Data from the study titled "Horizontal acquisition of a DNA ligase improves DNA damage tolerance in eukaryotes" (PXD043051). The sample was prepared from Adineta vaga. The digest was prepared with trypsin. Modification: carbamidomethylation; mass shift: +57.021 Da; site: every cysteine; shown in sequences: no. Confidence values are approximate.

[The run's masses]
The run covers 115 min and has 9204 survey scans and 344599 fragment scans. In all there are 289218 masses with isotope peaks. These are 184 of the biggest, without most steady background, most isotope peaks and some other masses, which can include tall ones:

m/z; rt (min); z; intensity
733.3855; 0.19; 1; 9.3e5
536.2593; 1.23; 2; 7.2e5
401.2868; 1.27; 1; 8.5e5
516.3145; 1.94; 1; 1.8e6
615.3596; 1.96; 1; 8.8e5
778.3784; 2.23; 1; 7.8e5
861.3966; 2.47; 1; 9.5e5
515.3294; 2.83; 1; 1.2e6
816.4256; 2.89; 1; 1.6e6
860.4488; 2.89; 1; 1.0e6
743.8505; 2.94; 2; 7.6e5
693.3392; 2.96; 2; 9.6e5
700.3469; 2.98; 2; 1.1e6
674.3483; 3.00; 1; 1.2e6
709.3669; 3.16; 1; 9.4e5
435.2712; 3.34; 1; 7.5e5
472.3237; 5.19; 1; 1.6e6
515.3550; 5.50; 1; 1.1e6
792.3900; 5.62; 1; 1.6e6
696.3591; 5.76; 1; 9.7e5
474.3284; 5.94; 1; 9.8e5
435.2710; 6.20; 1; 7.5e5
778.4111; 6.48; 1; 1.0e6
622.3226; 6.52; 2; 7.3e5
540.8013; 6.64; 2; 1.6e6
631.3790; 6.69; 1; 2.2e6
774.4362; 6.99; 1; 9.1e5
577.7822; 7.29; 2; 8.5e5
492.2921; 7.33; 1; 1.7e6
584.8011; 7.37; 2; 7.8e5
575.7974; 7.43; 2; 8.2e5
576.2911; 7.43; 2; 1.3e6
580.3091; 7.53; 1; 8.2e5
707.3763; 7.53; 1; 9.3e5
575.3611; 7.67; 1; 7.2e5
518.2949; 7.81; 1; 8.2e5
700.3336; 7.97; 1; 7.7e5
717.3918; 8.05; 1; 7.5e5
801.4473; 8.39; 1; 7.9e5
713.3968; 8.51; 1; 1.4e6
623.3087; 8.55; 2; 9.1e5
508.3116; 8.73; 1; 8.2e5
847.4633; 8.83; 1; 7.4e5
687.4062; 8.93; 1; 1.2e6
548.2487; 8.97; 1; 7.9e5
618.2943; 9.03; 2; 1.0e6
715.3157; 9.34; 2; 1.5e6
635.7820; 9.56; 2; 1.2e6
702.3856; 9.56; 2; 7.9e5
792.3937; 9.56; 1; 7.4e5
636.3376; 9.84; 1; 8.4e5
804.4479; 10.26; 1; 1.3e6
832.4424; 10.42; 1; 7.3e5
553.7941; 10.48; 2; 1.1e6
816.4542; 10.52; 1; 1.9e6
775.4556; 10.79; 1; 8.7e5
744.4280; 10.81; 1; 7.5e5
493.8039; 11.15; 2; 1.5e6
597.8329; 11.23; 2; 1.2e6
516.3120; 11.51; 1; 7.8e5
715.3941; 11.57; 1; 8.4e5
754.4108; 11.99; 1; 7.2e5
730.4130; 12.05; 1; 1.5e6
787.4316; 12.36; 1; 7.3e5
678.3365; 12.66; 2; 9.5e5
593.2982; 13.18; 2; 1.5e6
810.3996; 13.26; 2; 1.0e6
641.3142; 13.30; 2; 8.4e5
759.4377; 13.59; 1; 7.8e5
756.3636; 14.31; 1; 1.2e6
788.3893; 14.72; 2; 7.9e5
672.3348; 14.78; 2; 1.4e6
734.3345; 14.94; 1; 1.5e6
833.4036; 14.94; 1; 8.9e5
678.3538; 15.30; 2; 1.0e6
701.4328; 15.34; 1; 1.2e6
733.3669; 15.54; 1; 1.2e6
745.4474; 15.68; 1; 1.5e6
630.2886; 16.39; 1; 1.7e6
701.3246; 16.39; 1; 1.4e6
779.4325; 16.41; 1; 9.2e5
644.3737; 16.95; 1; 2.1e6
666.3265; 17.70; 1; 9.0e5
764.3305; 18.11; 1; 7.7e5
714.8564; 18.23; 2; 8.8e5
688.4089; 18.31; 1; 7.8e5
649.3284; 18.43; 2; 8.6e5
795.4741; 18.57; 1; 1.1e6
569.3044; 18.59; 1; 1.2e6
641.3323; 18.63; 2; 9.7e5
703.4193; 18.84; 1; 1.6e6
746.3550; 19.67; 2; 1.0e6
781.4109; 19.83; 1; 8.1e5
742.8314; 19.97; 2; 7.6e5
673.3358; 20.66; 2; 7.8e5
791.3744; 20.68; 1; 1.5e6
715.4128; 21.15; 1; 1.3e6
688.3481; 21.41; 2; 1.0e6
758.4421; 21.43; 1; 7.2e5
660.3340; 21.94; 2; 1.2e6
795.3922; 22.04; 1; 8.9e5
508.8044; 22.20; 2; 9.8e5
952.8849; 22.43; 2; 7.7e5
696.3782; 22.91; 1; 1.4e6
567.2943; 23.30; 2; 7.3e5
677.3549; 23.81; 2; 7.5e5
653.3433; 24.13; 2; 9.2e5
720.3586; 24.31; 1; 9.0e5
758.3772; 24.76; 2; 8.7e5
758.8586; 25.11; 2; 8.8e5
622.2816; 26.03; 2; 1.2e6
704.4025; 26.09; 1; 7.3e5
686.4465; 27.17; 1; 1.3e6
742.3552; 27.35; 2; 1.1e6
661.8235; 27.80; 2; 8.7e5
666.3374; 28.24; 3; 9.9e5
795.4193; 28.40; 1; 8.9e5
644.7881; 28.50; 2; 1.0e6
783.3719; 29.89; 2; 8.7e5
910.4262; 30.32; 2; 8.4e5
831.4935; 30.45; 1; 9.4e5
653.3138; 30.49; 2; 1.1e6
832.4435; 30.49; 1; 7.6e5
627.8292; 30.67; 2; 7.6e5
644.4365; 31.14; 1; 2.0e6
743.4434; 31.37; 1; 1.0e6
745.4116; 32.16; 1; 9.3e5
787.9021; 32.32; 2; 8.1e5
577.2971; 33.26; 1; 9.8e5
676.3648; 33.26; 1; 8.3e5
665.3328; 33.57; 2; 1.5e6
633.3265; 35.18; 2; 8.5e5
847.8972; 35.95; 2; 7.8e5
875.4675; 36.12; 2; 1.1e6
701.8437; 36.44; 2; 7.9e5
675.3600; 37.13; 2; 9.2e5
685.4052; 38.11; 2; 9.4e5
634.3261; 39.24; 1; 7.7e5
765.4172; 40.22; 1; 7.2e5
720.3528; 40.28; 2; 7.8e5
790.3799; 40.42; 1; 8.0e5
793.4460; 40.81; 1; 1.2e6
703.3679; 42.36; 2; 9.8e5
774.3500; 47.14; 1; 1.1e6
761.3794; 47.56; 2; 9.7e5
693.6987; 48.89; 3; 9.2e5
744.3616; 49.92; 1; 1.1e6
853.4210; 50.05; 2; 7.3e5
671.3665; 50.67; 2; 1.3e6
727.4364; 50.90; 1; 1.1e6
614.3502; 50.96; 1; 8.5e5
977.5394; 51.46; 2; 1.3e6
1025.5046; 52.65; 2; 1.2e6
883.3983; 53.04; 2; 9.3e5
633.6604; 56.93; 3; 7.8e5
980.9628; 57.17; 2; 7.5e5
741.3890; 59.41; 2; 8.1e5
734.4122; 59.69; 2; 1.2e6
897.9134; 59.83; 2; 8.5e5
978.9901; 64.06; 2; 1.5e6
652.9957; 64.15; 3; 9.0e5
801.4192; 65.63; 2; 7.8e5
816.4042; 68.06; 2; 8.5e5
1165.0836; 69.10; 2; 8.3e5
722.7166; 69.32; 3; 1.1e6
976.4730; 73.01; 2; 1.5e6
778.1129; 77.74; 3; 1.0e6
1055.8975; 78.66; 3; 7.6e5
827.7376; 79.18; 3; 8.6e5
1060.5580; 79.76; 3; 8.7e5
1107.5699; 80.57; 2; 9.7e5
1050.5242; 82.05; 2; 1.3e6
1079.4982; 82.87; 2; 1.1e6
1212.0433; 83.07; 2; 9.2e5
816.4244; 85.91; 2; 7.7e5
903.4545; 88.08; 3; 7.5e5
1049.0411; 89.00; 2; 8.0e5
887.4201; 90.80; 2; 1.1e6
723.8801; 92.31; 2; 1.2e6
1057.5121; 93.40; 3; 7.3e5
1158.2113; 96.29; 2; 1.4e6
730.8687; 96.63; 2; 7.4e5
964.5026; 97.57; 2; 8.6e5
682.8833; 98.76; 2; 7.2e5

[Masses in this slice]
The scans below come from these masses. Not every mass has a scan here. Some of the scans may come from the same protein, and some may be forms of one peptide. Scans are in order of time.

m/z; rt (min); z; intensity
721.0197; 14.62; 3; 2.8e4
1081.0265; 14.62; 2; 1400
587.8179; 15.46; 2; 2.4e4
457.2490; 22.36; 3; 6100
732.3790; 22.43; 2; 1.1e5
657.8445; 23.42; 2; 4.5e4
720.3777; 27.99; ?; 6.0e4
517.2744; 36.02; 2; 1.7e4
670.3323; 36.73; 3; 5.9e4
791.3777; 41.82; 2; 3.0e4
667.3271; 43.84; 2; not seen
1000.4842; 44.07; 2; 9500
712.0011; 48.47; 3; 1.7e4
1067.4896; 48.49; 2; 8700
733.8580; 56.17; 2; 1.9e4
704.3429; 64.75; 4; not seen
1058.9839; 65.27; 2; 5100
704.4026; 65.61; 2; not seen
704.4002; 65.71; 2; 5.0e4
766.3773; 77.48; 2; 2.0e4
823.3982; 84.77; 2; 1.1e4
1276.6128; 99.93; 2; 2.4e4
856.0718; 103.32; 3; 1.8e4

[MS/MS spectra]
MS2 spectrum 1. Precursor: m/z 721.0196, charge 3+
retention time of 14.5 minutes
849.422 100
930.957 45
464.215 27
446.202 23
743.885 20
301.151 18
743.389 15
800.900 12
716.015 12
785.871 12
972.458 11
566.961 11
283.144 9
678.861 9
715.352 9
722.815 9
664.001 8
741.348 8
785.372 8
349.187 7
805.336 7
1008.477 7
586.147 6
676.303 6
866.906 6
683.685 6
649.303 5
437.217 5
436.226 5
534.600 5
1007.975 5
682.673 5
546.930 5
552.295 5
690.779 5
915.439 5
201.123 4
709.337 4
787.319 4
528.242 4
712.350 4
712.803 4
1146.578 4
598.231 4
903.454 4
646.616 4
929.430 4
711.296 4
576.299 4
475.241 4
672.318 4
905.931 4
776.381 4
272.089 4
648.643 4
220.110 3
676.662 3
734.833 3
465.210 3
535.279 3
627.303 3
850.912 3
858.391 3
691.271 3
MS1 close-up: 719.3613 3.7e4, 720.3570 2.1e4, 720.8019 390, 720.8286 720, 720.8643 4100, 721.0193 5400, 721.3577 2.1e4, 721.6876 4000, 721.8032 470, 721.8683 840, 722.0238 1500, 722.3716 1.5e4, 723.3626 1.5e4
Call: DGKYPDEPLGHRPHGATDAK - very likely
Fragment annotation: y2-NH3 at 201.123; b3-H2O at 283.144; b3 at 301.151; int GKY at 349.187; b4-H2O at 446.202; b4 at 464.215; b10-NH3++ at 528.242; b6 at 676.303; y13++ at 678.861; p-NH3+++ at 715.352; y14++ at 743.389; y14++ isotope at 743.885; b7-H2O at 787.319; y15++ at 800.900; b7 at 805.336; y16++ at 849.422; b17-H2O++ at 905.931; y17++ at 930.957; b18++ at 972.458; b19++ at 1007.975; b19++ isotope at 1008.477; y11 at 1146.578

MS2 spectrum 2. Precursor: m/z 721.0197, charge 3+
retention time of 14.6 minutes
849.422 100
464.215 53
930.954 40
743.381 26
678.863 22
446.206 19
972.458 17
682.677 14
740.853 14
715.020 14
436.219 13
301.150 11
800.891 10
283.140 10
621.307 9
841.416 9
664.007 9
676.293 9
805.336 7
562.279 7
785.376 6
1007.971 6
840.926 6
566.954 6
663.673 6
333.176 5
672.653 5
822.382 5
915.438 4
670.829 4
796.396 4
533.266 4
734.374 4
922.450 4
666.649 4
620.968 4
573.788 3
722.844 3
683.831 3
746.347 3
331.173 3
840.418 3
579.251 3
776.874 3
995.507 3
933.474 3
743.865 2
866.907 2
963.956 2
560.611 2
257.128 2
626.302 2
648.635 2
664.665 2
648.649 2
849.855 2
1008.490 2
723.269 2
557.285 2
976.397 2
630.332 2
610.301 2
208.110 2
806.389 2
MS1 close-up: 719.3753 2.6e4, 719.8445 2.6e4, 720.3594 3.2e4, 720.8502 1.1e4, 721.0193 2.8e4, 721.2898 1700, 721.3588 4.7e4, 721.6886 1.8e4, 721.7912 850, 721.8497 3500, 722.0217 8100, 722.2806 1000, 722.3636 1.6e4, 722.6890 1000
Same precursor as scan 1 and at about the same time. The peaks in common include that scan's b7, b18++, b19++, y13++, y14++, y15++, y16++ and y17++.
Call: DGKYPDEPLGHRPHGATDAK - near certain
Fragment annotation: b3-H2O at 283.140; b3 at 301.150; y3 at 333.176; a4 at 436.219; b4-H2O at 446.206; b4 at 464.215; y6 at 562.279; y11++ at 573.788; int PHGATD at 579.251; y17+++ at 620.968; y12++ at 630.332; y18+++ at 663.673; y18+++ isotope at 664.007; b6 at 676.293; y13++ at 678.863; y19+++ at 682.677; p-H2O+++ at 715.020; b13-H2O++ at 722.844; y14-H2O++ at 734.374; y14++ at 743.381; y8 at 796.396; y15++ at 800.891; b7 at 805.336; y16-H2O++ at 840.418; y16++ at 849.422; y17-NH3++ at 922.450; y17++ at 930.954; b18++ at 972.458; b19++ at 1007.971

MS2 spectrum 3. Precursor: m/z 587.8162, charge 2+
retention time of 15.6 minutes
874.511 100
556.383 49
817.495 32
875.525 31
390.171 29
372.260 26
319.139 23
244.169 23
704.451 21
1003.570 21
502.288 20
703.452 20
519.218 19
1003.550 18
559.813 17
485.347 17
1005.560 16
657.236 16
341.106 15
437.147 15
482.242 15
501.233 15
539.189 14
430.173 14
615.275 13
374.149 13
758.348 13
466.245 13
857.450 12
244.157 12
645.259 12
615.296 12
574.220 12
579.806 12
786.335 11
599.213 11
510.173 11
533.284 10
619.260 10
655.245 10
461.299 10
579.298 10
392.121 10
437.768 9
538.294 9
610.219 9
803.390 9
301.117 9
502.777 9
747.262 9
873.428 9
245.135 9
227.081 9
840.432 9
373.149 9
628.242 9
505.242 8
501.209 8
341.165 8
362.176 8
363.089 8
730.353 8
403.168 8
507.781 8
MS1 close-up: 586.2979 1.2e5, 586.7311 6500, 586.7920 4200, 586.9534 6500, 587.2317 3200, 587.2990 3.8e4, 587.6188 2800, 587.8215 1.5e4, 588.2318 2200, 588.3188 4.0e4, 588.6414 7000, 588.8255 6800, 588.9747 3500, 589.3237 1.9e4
Call: GNEGNFALKPK - near certain
Fragment annotation: y2 at 244.169; b3 at 301.117; int GNF at 319.139; b4-NH3 at 341.106; y3 at 372.260; y8++ at 437.768; b9++ at 466.245; y4 at 485.347; y9++ at 502.288; y5 at 556.383; p-NH3++ at 579.298; y6 at 703.452; b8-NH3 at 786.335; y7 at 817.495; y8 at 874.511; y9 at 1003.550

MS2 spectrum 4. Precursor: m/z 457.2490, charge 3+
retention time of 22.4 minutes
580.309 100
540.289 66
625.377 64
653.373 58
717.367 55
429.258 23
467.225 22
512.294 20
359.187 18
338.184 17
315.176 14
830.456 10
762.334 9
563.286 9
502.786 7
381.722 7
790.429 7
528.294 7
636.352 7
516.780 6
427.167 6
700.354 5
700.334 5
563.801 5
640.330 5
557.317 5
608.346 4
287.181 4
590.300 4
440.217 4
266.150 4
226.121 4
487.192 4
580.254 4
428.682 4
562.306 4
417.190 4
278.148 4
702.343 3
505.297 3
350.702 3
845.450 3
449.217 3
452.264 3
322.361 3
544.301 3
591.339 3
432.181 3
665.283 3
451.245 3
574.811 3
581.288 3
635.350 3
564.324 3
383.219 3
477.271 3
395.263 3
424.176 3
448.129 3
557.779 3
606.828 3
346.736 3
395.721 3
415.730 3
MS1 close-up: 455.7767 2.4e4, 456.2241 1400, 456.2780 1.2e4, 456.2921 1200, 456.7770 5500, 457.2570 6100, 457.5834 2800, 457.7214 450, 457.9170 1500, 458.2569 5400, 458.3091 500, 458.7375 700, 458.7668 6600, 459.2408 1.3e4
Call: SRAPQLHLEYR - near certain
Fragment annotation: int PQ at 226.121; a3 at 287.181; b3 at 315.176; y2 at 338.184; y5++ at 359.187; b7++ at 395.721; y6++ at 415.730; y3-H2O at 449.217; p-H2O+++ at 451.245; b8++ at 452.264; y3 at 467.225; a5 at 512.294; b9++ at 516.780; y8++ at 528.294; b5 at 540.289; y4-H2O at 562.306; y4-NH3 at 563.286; y9++ at 563.801; y4 at 580.309; a6 at 625.377; b6-H2O at 635.350; b6-NH3 at 636.352; b6 at 653.373; y5-NH3 at 700.334; y5 at 717.367; b7 at 790.429; y6 at 830.456

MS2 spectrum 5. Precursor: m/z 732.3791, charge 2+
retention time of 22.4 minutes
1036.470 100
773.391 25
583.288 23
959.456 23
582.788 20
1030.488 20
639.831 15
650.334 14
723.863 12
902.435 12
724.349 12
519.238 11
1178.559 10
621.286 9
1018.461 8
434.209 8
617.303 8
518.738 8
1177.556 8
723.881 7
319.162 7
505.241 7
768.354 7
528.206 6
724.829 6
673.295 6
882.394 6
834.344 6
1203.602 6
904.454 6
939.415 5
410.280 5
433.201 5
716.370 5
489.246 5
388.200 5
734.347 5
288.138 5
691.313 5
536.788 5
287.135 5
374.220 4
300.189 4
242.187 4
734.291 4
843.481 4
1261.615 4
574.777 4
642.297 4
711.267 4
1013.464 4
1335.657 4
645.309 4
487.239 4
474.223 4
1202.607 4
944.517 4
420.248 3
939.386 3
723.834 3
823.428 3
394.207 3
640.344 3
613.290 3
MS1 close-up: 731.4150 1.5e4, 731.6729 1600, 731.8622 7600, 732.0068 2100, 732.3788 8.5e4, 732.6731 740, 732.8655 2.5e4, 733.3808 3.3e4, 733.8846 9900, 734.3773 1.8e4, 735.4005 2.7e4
Call: SVLKPGNFTSNDGK - near certain
Fragment annotation: b3 at 300.189; y3 at 319.162; b4-H2O at 410.280; y4 at 433.201; y10++ at 518.738; y11++ at 582.788; y11++ isotope at 583.288; y6 at 621.286; p-NH3++ at 723.863; y7 at 768.354; b8 at 843.481; y8 at 882.394; y9 at 939.415; b9 at 944.517; y10-H2O at 1018.461; y10 at 1036.470

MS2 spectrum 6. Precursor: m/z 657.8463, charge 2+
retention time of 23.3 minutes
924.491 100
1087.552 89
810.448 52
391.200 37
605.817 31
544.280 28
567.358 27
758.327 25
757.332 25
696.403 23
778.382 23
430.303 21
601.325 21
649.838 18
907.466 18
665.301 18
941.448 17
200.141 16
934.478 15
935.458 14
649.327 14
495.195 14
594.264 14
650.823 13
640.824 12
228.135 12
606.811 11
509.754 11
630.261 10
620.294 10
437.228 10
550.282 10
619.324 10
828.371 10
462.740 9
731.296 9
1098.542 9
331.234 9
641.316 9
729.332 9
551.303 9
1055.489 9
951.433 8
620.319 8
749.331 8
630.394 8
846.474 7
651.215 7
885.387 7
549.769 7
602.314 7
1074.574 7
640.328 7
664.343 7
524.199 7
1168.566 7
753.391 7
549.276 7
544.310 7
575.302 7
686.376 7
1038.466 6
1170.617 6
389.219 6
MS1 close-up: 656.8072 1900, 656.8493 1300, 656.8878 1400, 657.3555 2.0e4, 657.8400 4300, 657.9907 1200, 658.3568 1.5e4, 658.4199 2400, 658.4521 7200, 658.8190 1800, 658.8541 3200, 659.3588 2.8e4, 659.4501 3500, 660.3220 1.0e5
Call: NLYNNEHVAIK - near certain
Fragment annotation: a2 at 200.141; b2 at 228.135; y3 at 331.234; b3 at 391.200; y4 at 430.303; y8++ at 462.740; int NNEH at 495.195; y9++ at 544.280; y5 at 567.358; p-NH3++ at 649.327; y6 at 696.403; b6-NH3 at 731.296; y7 at 810.448; b7 at 885.387; y8-NH3 at 907.466; y8 at 924.491; b9-NH3 at 1038.466; b9 at 1055.489; y9 at 1087.552; b10 at 1168.566

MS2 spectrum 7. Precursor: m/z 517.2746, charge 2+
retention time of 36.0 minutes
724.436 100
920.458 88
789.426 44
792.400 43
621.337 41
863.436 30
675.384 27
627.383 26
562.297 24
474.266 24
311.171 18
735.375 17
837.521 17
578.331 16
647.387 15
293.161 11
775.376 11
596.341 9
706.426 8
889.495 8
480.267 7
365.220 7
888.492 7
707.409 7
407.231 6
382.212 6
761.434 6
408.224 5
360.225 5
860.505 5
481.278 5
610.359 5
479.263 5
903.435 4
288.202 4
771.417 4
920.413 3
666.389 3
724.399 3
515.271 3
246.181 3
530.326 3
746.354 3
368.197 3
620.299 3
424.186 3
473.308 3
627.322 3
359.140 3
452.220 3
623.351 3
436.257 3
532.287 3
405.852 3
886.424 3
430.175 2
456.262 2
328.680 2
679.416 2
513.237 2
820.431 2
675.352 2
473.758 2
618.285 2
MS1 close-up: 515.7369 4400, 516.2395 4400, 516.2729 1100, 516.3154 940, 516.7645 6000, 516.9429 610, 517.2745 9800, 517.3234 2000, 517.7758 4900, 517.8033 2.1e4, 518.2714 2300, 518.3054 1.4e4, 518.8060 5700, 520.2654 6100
Call: IGAGNFGEIR - near certain
Fragment annotation: y2 at 288.202; y5++ at 311.171; y6++ at 368.197; y9-NH3++ at 452.220; y4-H2O at 456.262; y4 at 474.266; y5 at 621.337; y6 at 735.375; b8 at 746.354; y7-NH3 at 775.376; y7 at 792.400; y8 at 863.436; y9-NH3 at 903.435; y9 at 920.458

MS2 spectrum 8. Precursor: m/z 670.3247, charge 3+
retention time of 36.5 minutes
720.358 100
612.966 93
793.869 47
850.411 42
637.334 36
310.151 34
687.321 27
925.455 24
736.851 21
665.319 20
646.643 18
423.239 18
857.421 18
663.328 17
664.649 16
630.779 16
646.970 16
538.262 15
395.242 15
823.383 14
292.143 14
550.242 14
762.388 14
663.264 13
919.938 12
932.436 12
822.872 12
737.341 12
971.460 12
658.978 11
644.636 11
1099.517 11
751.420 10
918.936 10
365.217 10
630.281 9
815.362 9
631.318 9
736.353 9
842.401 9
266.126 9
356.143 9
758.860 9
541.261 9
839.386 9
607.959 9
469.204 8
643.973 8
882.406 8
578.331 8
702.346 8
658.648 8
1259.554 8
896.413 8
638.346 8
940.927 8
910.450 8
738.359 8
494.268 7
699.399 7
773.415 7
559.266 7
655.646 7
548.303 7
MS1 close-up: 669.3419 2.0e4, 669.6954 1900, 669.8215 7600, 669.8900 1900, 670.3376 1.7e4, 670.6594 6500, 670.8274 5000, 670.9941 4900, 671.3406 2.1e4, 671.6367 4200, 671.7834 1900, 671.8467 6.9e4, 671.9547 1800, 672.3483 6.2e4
Call: ATHIDVLCQNHPEEFAK - near certain
Fragment annotation: b3-H2O at 292.143; b3 at 310.151; y3 at 365.217; a4 at 395.242; b4 at 423.239; y4 at 494.268; b5 at 538.262; y9-H2O++ at 541.261; y15+++ at 612.966; y10++ at 630.281; b6 at 637.334; y16+++ at 646.643; p-NH3+++ at 664.649; y6-H2O at 702.346; y6 at 720.358; y12++ at 736.353; y13++ at 793.869; b14++ at 822.872; y14++ at 850.411; y7 at 857.421; b15++ at 896.413; b8 at 910.450; y15++ at 918.936; y8 at 971.460; y9 at 1099.517; y10 at 1259.554

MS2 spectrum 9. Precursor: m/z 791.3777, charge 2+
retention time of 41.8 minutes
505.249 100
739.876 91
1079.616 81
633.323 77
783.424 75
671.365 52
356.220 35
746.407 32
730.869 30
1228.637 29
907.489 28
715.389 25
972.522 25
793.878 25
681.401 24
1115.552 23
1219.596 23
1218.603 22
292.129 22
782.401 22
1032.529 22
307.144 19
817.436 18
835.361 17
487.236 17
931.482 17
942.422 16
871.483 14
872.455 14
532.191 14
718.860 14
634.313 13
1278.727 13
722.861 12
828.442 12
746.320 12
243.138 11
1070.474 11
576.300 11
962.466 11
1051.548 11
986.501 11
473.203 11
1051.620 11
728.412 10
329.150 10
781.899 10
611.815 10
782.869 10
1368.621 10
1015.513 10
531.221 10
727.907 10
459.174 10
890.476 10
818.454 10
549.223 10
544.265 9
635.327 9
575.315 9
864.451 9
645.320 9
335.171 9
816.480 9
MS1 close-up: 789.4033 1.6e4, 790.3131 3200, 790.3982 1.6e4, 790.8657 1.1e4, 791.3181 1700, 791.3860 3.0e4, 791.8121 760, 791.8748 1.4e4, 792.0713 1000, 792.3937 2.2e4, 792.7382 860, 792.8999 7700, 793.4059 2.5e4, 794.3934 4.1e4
Call: SGFAGETNAIGDSLNK selected as M+1 - near certain
Fragment annotation: b3 at 292.129; b6-H2O at 531.221; b6 at 549.223; y5 at 576.300; y6 at 633.323; y13++ at 645.320; y14++ at 718.860; b8-H2O at 746.320; y7 at 746.407; y8 at 817.436; b9 at 835.361; y9 at 931.482; y10-NH3 at 1015.513; y10 at 1032.529; y12 at 1218.603; y12 isotope at 1219.596

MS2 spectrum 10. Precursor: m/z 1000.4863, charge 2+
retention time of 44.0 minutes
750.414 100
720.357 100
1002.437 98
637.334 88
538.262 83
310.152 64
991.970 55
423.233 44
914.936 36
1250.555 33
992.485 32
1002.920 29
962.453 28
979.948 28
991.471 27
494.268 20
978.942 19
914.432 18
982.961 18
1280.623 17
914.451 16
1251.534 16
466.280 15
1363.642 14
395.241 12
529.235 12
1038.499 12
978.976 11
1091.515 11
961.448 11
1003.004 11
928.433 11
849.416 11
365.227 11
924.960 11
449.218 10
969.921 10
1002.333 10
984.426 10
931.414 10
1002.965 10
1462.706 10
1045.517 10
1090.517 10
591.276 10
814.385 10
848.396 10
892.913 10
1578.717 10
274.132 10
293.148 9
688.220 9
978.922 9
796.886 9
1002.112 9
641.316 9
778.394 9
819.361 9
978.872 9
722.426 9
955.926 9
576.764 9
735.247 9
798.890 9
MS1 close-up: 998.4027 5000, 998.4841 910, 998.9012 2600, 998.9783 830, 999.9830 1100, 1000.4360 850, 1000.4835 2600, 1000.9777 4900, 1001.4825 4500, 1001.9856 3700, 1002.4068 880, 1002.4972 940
Call: ATHIDVLCQNQPEEFAK - near certain
Fragment annotation: b3 at 310.152; a4 at 395.241; b4 at 423.233; y4 at 494.268; b5 at 538.262; b6 at 637.334; y6 at 720.357; b7 at 750.414; y15++ at 914.432; y15++ isotope at 914.936; y8 at 962.453; p-H2O++ at 991.471; p-NH3++ at 991.970; b9 at 1038.499; y9 at 1090.517; y9 isotope at 1091.515; y10 at 1250.555; b11 at 1280.623; y11 at 1363.642; y12 at 1462.706

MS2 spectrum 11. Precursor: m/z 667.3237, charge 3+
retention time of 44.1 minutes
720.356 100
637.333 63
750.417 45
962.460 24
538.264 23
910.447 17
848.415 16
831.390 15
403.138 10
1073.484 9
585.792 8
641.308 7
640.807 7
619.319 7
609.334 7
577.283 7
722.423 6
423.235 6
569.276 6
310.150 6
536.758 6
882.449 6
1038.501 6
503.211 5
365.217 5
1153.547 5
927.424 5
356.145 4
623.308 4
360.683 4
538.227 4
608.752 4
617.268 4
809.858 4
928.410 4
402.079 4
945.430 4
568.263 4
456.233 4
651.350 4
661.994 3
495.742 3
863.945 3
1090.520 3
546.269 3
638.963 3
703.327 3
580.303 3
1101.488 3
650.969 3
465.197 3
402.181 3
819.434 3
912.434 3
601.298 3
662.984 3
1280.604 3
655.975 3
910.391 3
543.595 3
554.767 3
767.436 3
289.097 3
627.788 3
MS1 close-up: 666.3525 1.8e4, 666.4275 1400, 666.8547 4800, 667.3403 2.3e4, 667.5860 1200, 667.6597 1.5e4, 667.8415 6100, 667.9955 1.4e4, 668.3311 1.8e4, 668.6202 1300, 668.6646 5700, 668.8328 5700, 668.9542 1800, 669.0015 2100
The same neutral mass as scan 10, in a different charge state and at about the same time. The peaks in common include scan 10's b5, b6, b7, b9, b11, y6, y8 and y9.
Call: ATHIDVLCQNQPEEFAK - near certain
Fragment annotation: int CQ at 289.097; b3 at 310.150; int PEE at 356.145; y6++ at 360.683; y3 at 365.217; int LCQ at 402.181; int CQN at 403.138; b4 at 423.235; int PEEF at 503.211; y9-H2O++ at 536.758; b5 at 538.264; b10-NH3++ at 568.263; a6 at 609.334; y10-NH3++ at 617.268; b6-H2O at 619.319; y5 at 623.308; b6 at 637.333; b11++ at 640.807; b11++ isotope at 641.308; y6-NH3 at 703.327; y6 at 720.356; a7 at 722.423; b7 at 750.417; b14-NH3++ at 809.858; y7-NH3 at 831.390; y7 at 848.415; a8 at 882.449; b8 at 910.447; b16++ at 927.424; y8-NH3 at 945.430; y8 at 962.460; b9 at 1038.501; y9-NH3 at 1073.484; y9 at 1090.520; b11 at 1280.604

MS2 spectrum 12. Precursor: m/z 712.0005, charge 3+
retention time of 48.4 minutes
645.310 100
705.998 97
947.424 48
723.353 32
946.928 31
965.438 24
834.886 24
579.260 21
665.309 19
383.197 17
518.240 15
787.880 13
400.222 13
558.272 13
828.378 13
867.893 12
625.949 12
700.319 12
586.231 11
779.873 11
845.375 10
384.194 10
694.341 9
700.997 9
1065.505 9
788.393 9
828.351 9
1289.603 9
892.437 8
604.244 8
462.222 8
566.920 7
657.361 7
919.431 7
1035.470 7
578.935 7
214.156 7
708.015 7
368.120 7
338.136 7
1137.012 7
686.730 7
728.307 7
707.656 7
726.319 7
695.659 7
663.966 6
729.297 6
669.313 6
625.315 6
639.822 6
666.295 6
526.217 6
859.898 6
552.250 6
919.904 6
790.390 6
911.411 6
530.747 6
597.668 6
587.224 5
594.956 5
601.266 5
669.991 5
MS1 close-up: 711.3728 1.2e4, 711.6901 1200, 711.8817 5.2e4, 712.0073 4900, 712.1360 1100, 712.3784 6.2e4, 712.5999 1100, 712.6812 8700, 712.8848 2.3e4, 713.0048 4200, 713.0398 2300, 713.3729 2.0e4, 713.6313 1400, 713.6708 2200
Call: QLGTCEGVPQVHYFGPCGK - near certain
Fragment annotation: a2 at 214.156; b4-NH3 at 383.197; b4 at 400.222; y5 at 518.240; int PQVHY at 625.315; y11++ at 645.310; y6 at 665.309; y18+++ at 669.313; p-H2O+++ at 705.998; y13++ at 723.353; b7-H2O at 728.307; b7-NH3 at 729.297; y14++ at 787.880; b8-NH3 at 828.351; y7 at 828.378; b8 at 845.375; y15++ at 867.893; y17++ at 946.928; y17++ isotope at 947.424; y8 at 965.438; y11 at 1289.603

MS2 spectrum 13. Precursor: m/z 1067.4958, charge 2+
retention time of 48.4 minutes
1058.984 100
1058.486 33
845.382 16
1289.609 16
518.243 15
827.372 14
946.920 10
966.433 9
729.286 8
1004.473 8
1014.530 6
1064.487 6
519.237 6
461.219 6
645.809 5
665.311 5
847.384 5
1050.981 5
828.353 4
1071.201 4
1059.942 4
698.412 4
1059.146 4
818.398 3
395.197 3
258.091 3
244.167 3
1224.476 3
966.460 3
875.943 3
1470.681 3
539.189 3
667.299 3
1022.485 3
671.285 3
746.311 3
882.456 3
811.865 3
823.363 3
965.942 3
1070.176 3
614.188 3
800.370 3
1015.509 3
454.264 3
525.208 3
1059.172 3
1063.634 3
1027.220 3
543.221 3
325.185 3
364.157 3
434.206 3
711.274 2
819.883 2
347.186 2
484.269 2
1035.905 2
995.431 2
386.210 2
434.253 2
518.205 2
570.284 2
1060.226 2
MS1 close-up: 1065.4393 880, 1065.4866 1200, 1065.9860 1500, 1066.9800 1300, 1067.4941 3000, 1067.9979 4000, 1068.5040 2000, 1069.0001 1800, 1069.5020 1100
The same neutral mass as scan 12, in a different charge state and at about the same time. Recurring here: that scan's b8, y5, y6, y11 and y17++.
Call: QLGTCEGVPQVHYFGPCGK - very likely
Fragment annotation: int PC at 258.091; int VPQ at 325.185; y4 at 461.219; y5 at 518.243; b5-NH3 at 543.221; y6 at 665.311; b6-H2O at 671.285; b7-NH3 at 729.286; b7 at 746.311; b14-NH3++ at 800.370; b8-H2O at 827.372; b8-NH3 at 828.353; b8 at 845.382; y17++ at 946.920; b17++ at 965.942; p-H2O++ at 1058.486; p-NH3++ at 1058.984; y9 at 1064.487; y11 at 1289.609

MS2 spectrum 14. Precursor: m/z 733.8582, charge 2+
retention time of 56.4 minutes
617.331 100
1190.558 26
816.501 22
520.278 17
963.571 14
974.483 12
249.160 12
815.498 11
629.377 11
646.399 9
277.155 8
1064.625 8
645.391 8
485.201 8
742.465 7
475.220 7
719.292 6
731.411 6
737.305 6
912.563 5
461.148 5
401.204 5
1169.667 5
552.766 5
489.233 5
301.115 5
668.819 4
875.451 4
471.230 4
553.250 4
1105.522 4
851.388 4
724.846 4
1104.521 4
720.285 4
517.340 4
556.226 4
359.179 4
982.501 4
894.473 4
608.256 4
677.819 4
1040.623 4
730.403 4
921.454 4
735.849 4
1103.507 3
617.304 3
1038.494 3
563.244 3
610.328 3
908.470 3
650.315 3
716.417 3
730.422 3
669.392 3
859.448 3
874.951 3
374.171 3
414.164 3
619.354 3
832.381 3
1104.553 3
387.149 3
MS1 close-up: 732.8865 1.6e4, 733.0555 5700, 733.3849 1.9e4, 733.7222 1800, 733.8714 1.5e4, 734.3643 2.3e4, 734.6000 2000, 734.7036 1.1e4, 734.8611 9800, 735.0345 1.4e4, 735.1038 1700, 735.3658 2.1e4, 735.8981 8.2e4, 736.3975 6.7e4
Call: LYSEDELPPEFK - near certain
Fragment annotation: a2 at 249.160; b2 at 277.155; int PEF at 374.171; b4-H2O at 475.220; y4 at 520.278; b5 at 608.256; y5 at 617.331; b6-H2O at 719.292; p-H2O++ at 724.846; y6 at 730.422; b6 at 737.305; b7-H2O at 832.381; y7 at 859.448; y8 at 974.483; y10 at 1190.558

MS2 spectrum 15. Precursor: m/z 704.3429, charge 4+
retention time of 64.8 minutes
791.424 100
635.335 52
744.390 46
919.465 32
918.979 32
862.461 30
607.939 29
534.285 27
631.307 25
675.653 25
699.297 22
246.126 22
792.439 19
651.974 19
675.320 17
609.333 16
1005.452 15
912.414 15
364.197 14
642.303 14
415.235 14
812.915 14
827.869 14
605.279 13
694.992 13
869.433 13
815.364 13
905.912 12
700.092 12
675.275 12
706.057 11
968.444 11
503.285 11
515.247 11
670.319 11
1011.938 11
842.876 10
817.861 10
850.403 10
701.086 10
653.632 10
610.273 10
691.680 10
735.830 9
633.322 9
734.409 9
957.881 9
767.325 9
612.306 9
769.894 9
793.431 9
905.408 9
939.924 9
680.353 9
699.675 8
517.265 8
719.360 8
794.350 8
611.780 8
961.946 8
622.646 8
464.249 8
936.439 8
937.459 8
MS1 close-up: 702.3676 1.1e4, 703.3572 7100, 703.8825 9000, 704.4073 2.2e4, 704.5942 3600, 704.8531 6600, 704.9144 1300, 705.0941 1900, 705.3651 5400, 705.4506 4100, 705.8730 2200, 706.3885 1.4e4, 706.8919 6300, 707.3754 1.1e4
Call: no peptide assigned

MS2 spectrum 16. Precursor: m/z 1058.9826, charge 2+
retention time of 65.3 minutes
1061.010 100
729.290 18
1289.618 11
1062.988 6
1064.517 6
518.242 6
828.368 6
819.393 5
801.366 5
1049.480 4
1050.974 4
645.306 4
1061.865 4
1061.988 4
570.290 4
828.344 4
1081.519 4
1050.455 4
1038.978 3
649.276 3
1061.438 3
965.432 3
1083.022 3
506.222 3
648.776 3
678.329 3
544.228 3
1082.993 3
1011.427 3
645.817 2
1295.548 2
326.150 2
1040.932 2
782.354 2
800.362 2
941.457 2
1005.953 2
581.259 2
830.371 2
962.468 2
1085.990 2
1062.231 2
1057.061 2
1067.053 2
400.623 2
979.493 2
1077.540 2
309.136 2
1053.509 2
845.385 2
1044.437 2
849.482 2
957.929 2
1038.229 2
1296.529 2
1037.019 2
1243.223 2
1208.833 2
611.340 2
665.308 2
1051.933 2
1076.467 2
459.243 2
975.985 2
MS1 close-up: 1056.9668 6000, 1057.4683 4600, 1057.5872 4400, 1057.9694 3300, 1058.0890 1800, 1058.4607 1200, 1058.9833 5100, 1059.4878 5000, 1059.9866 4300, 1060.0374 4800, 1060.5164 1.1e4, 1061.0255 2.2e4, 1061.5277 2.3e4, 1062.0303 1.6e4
Relative to scan 13, this peptide measures about 17.03 Da lighter. The peaks in common include scan 13's y5 and y6. Shifted by that mass: that scan's b7 to 729.290, b8 to 828.344.
Call: (pyro)-QLGTCEGVPQVHYFGPCGK - very likely
Fragment annotation: y5 at 518.242; b12++ at 645.306; y6 at 665.308; b7 at 729.290; b14++ at 800.362; b8 at 828.344; y7 at 828.368; y8 at 965.432; p-NH3++ at 1050.455; y9 at 1064.517; b12 at 1289.618

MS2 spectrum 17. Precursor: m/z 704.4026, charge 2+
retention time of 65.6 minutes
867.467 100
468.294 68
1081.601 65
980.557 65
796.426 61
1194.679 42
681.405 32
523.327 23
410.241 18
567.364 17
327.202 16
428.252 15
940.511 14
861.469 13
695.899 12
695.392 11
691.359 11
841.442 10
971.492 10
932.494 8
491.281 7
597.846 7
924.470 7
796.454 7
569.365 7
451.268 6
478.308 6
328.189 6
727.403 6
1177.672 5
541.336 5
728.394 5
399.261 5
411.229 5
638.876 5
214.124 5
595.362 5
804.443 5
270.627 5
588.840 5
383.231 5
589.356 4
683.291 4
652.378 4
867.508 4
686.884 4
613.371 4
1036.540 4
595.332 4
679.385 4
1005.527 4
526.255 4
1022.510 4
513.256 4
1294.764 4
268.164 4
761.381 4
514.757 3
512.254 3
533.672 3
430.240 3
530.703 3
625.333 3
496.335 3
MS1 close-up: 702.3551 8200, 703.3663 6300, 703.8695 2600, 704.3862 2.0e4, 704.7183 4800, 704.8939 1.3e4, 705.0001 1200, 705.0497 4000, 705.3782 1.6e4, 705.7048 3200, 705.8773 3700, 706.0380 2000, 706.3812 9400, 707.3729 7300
Call: NVITLGNEVPVPR - very likely / NVITLGENVPVPR - long shot
Fragment annotation under the best match: b3 at 327.202; b4-H2O at 410.241; b4-NH3 at 411.229; b4 at 428.252; y4-NH3 at 451.268; y4 at 468.294; b5-H2O at 523.327; b5 at 541.336; y5 at 567.364; y11-H2O++ at 588.840; y11++ at 597.846; y6-NH3 at 679.385; p-H2O++ at 695.392; p-H2O++ isotope at 695.899; b8 at 841.442; y8 at 867.467; b9 at 940.511; y9 at 980.557; y10 at 1081.601; y11-NH3 at 1177.672; y11 at 1194.679

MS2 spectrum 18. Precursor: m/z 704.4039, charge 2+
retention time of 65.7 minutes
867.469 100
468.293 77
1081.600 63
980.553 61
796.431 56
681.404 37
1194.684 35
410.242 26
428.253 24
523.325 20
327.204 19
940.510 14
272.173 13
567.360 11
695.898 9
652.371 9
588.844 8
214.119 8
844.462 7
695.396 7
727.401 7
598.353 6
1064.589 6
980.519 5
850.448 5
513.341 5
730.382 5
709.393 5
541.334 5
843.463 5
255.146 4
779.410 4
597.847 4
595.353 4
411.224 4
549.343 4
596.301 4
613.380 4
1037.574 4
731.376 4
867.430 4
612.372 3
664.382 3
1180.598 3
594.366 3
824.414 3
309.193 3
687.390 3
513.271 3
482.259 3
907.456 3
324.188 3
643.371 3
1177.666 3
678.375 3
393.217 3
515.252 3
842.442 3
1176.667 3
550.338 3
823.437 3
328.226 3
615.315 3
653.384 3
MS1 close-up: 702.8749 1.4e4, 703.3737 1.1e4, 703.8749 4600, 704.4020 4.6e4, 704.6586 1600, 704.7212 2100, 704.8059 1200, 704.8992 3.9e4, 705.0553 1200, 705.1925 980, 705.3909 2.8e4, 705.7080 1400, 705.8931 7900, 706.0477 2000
Call: NVITLGENVPVPR - toss-up / NVITLGNEVPVPR - long shot
Fragment annotation under the best match: b2 at 214.119; y2-NH3 at 255.146; y2 at 272.173; b3-H2O at 309.193; b3 at 327.204; int ITL at 328.226; b4-H2O at 410.242; b4-NH3 at 411.224; b4 at 428.253; y4 at 468.293; a5 at 513.341; b5-H2O at 523.325; b5 at 541.334; y5-NH3 at 550.338; y5 at 567.360; y11-H2O++ at 588.844; y11++ at 597.847; b6 at 598.353; y6-NH3 at 664.382; y6 at 681.404; p-H2O++ at 695.396; p-H2O++ isotope at 695.898; b7-H2O at 709.393; b7 at 727.401; b8-H2O at 823.437; b8-NH3 at 824.414; y8-NH3 at 850.448; y8 at 867.469; b9 at 940.510; y9 at 980.553; y10 at 1081.600; y11-H2O at 1176.667; y11-NH3 at 1177.666; y11 at 1194.684

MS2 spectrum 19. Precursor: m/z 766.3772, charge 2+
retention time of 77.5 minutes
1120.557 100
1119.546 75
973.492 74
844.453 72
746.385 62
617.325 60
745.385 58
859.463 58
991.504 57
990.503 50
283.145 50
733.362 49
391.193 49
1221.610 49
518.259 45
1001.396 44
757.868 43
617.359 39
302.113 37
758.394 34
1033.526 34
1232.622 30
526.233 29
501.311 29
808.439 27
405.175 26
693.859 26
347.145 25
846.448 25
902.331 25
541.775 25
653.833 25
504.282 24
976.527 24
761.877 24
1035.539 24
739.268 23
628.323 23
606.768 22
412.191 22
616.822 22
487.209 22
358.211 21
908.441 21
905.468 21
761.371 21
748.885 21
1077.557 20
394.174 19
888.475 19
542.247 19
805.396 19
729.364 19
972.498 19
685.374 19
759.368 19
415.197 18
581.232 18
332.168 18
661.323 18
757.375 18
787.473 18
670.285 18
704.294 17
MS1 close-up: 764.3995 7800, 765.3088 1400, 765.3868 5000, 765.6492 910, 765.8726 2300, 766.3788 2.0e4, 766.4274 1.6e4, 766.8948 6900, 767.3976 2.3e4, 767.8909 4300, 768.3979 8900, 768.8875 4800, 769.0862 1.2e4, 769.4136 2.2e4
Call: YFTFEVQVLDDR - near certain
Fragment annotation: a2 at 283.145; b3-H2O at 394.174; y3 at 405.175; b3 at 412.191; y4 at 518.259; y5 at 617.325; b5-H2O at 670.285; y6 at 745.385; p-H2O++ at 757.375; p-NH3++ at 757.868; y7 at 844.453; y8 at 973.492; y9 at 1120.557; y10 at 1221.610

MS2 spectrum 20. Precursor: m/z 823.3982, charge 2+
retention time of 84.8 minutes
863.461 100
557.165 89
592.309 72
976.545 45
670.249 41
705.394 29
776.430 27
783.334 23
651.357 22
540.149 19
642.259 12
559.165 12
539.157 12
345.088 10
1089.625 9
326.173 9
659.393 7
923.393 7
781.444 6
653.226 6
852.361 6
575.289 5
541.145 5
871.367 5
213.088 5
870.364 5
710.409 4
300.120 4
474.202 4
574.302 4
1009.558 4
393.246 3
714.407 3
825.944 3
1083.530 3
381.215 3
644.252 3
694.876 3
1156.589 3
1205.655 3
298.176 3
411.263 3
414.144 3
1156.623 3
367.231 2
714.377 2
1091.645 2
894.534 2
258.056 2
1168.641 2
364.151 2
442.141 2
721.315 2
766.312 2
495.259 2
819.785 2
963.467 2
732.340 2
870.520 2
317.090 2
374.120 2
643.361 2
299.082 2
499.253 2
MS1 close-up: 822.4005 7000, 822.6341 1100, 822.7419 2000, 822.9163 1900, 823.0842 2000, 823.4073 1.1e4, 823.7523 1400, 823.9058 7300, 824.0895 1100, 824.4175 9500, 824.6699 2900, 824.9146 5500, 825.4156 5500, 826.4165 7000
Call: unidentified

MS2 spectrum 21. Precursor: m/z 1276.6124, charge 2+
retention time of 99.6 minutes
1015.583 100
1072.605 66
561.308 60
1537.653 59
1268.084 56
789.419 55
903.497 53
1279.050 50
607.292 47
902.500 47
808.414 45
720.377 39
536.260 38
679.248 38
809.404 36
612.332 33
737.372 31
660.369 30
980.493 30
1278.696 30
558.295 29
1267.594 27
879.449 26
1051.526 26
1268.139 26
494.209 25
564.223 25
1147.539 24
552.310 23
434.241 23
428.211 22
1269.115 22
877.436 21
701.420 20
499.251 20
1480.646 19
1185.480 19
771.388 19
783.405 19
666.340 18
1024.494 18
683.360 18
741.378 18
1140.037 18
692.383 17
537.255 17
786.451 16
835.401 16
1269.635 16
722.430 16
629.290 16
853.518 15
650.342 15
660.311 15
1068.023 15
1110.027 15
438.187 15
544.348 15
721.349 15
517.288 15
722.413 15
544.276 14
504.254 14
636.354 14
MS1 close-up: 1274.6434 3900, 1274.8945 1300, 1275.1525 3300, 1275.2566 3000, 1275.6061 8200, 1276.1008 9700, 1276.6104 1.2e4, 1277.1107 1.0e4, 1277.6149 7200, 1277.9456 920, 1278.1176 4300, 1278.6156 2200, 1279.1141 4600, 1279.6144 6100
Call: YNALVVELLGPSLEDLFDNCDR - very likely
Fragment annotation: b5-NH3 at 544.276; b5 at 561.308; y4 at 564.223; b6 at 660.369; y5 at 679.248; b7 at 789.419; b8 at 902.500; b8 isotope at 903.497; b9 at 1015.583; b10 at 1072.605; p-H2O++ at 1267.594; p-NH3++ at 1268.084; y12 at 1480.646; y13 at 1537.653
Another precursor seems to contribute: LCYVALDFEQEMATAASSSSLEK/2 at m/z 1275.59, with b5 at 607.292; y6 at 650.342; b6 at 720.377; y7 at 737.372; b7 at 835.401; y9 at 879.449; y10 at 980.493; y11 at 1051.526

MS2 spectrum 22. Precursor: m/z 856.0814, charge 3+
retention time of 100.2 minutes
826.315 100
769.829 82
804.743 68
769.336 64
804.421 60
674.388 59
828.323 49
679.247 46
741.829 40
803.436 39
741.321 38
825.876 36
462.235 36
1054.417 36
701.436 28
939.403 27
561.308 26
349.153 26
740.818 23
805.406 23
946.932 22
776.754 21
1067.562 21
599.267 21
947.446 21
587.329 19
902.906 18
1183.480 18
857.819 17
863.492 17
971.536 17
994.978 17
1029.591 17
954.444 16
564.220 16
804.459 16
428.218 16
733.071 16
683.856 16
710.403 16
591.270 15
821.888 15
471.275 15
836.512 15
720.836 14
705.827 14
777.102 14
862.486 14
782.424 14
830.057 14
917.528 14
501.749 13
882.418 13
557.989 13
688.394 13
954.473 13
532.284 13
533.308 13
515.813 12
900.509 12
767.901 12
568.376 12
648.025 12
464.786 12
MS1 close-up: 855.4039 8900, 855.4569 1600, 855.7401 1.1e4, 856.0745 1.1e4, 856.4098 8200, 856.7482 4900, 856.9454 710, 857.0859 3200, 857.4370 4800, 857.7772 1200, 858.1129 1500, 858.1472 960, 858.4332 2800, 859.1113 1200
Call: not identified

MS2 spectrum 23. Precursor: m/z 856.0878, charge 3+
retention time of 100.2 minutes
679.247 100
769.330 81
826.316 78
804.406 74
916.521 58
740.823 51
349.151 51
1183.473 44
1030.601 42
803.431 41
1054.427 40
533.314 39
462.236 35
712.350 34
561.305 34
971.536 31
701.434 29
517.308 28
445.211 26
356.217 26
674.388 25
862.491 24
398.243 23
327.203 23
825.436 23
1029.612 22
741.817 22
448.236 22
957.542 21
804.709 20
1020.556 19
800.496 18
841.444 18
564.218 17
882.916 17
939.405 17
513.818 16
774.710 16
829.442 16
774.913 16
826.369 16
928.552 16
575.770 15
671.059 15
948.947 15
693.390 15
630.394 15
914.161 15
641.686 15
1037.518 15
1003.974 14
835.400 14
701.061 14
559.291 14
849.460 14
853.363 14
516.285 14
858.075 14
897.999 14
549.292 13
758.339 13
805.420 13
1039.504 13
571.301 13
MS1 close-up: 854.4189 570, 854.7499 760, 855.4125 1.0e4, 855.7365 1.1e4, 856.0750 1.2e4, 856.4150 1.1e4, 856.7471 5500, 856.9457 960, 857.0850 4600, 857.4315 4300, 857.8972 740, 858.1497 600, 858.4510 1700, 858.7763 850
Compared with scan 21, this peptide measures about 14.03 Da heavier. Shared peaks include scan 21's b5, y4 and y5. Moved by the same mass: scan 21's b7 to 803.431, b8 to 916.521.
Call: YNALVVE(me)LLGPSLEDLFDNCDR - likely
Fragment annotation: b3 at 349.151; int VE(me)L at 356.217; int NALV at 398.243; b4-NH3 at 445.211; b4 at 462.236; b5 at 561.305; y4 at 564.218; y5 at 679.247; y12++ at 740.823; y13++ at 769.330; b7 at 803.431; y6 at 826.316; b8 at 916.521; y7 at 939.405; y8 at 1054.427; y9 at 1183.473

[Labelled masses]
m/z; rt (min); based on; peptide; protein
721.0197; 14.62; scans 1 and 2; DGKYPDEPLGHRPHGATDAK; Phospholipase B-like (A0A814B558)
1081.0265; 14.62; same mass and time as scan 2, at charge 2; DGKYPDEPLGHRPHGATDAK; Phospholipase B-like (A0A814B558)
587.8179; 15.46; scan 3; GNEGNFALKPK; Enoyl reductase (ER) domain-containing protein (A0A814IF57)
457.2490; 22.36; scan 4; SRAPQLHLEYR; Protein kinase domain-containing protein (A0A815Z408)
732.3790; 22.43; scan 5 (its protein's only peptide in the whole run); SVLKPGNFTSNDGK; LIM zinc-binding domain-containing protein (A0A816AU78) (rests on one peptide)
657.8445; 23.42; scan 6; NLYNNEHVAIK; Protein kinase domain-containing protein (A0A815Z408)
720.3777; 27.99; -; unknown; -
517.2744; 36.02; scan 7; IGAGNFGEIR; Protein kinase domain-containing protein (A0A815Z408)
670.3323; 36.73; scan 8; ATHIDVLCQNHPEEFAK; Protein kinase domain-containing protein (A0A815Z408)
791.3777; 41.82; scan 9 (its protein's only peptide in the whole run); SGFAGETNAIGDSLNK selected as M+1; LIM zinc-binding domain-containing protein (A0A816AU78) (rests on one peptide)
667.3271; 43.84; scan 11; ATHIDVLCQNQPEEFAK; a variant or close relative of Protein kinase domain-containing protein (A0A815Z408)
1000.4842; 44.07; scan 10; ATHIDVLCQNQPEEFAK; a variant or close relative of Protein kinase domain-containing protein (A0A815Z408)
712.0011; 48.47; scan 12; QLGTCEGVPQVHYFGPCGK; Protein kinase domain-containing protein (A0A815Z408)
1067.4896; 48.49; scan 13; QLGTCEGVPQVHYFGPCGK; Protein kinase domain-containing protein (A0A815Z408)
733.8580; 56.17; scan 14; LYSEDELPPEFK; Phospholipase B-like (A0A814B558)
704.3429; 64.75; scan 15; unknown; -
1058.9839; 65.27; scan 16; (pyro)-QLGTCEGVPQVHYFGPCGK; Protein kinase domain-containing protein (A0A815Z408)
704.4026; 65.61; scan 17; NVITLGNEVPVPR; Enoyl reductase (ER) domain-containing protein (A0A814IF57)
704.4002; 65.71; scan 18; NVITLGENVPVPR (uncertain); -
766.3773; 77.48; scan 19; YFTFEVQVLDDR; Phospholipase B-like (A0A814B558)
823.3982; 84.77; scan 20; unknown; -
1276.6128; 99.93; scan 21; YNALVVELLGPSLEDLFDNCDR; Protein kinase domain-containing protein (A0A815Z408)
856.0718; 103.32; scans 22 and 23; YNALVVE(me)LLGPSLEDLFDNCDR (uncertain); Protein kinase domain-containing protein (A0A815Z408), if the peptide is right

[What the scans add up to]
- Scans 1, 2, 14 and 19: 3 peptides of Phospholipase B-like (EDS130_LOCUS10891, A0A814B558, Adineta ricciae). These scans cover residues 481-500, 628-639 and 713-724 of its 732 residues.
- Scans 3 and 17: 2 peptides of Enoyl reductase (ER) domain-containing protein (EDS130_LOCUS15885, A0A814IF57, Adineta ricciae). These scans cover residues 204-216 and 297-307 of its 551 residues.
- Scans 4, 6, 7, 8, 10, 11, 12, 13, 16 and 21: 7 peptides of Protein kinase domain-containing protein (XAT740_LOCUS45374, A0A815Z408, Adineta ricciae) or of its close relatives. Scan 23 may belong here too.
- Scans 5 and 9: 2 peptides of LIM zinc-binding domain-containing protein (XAT740_LOCUS47806, A0A816AU78, Adineta ricciae). These scans cover residues 37-50 and 69-84 of its 97 residues.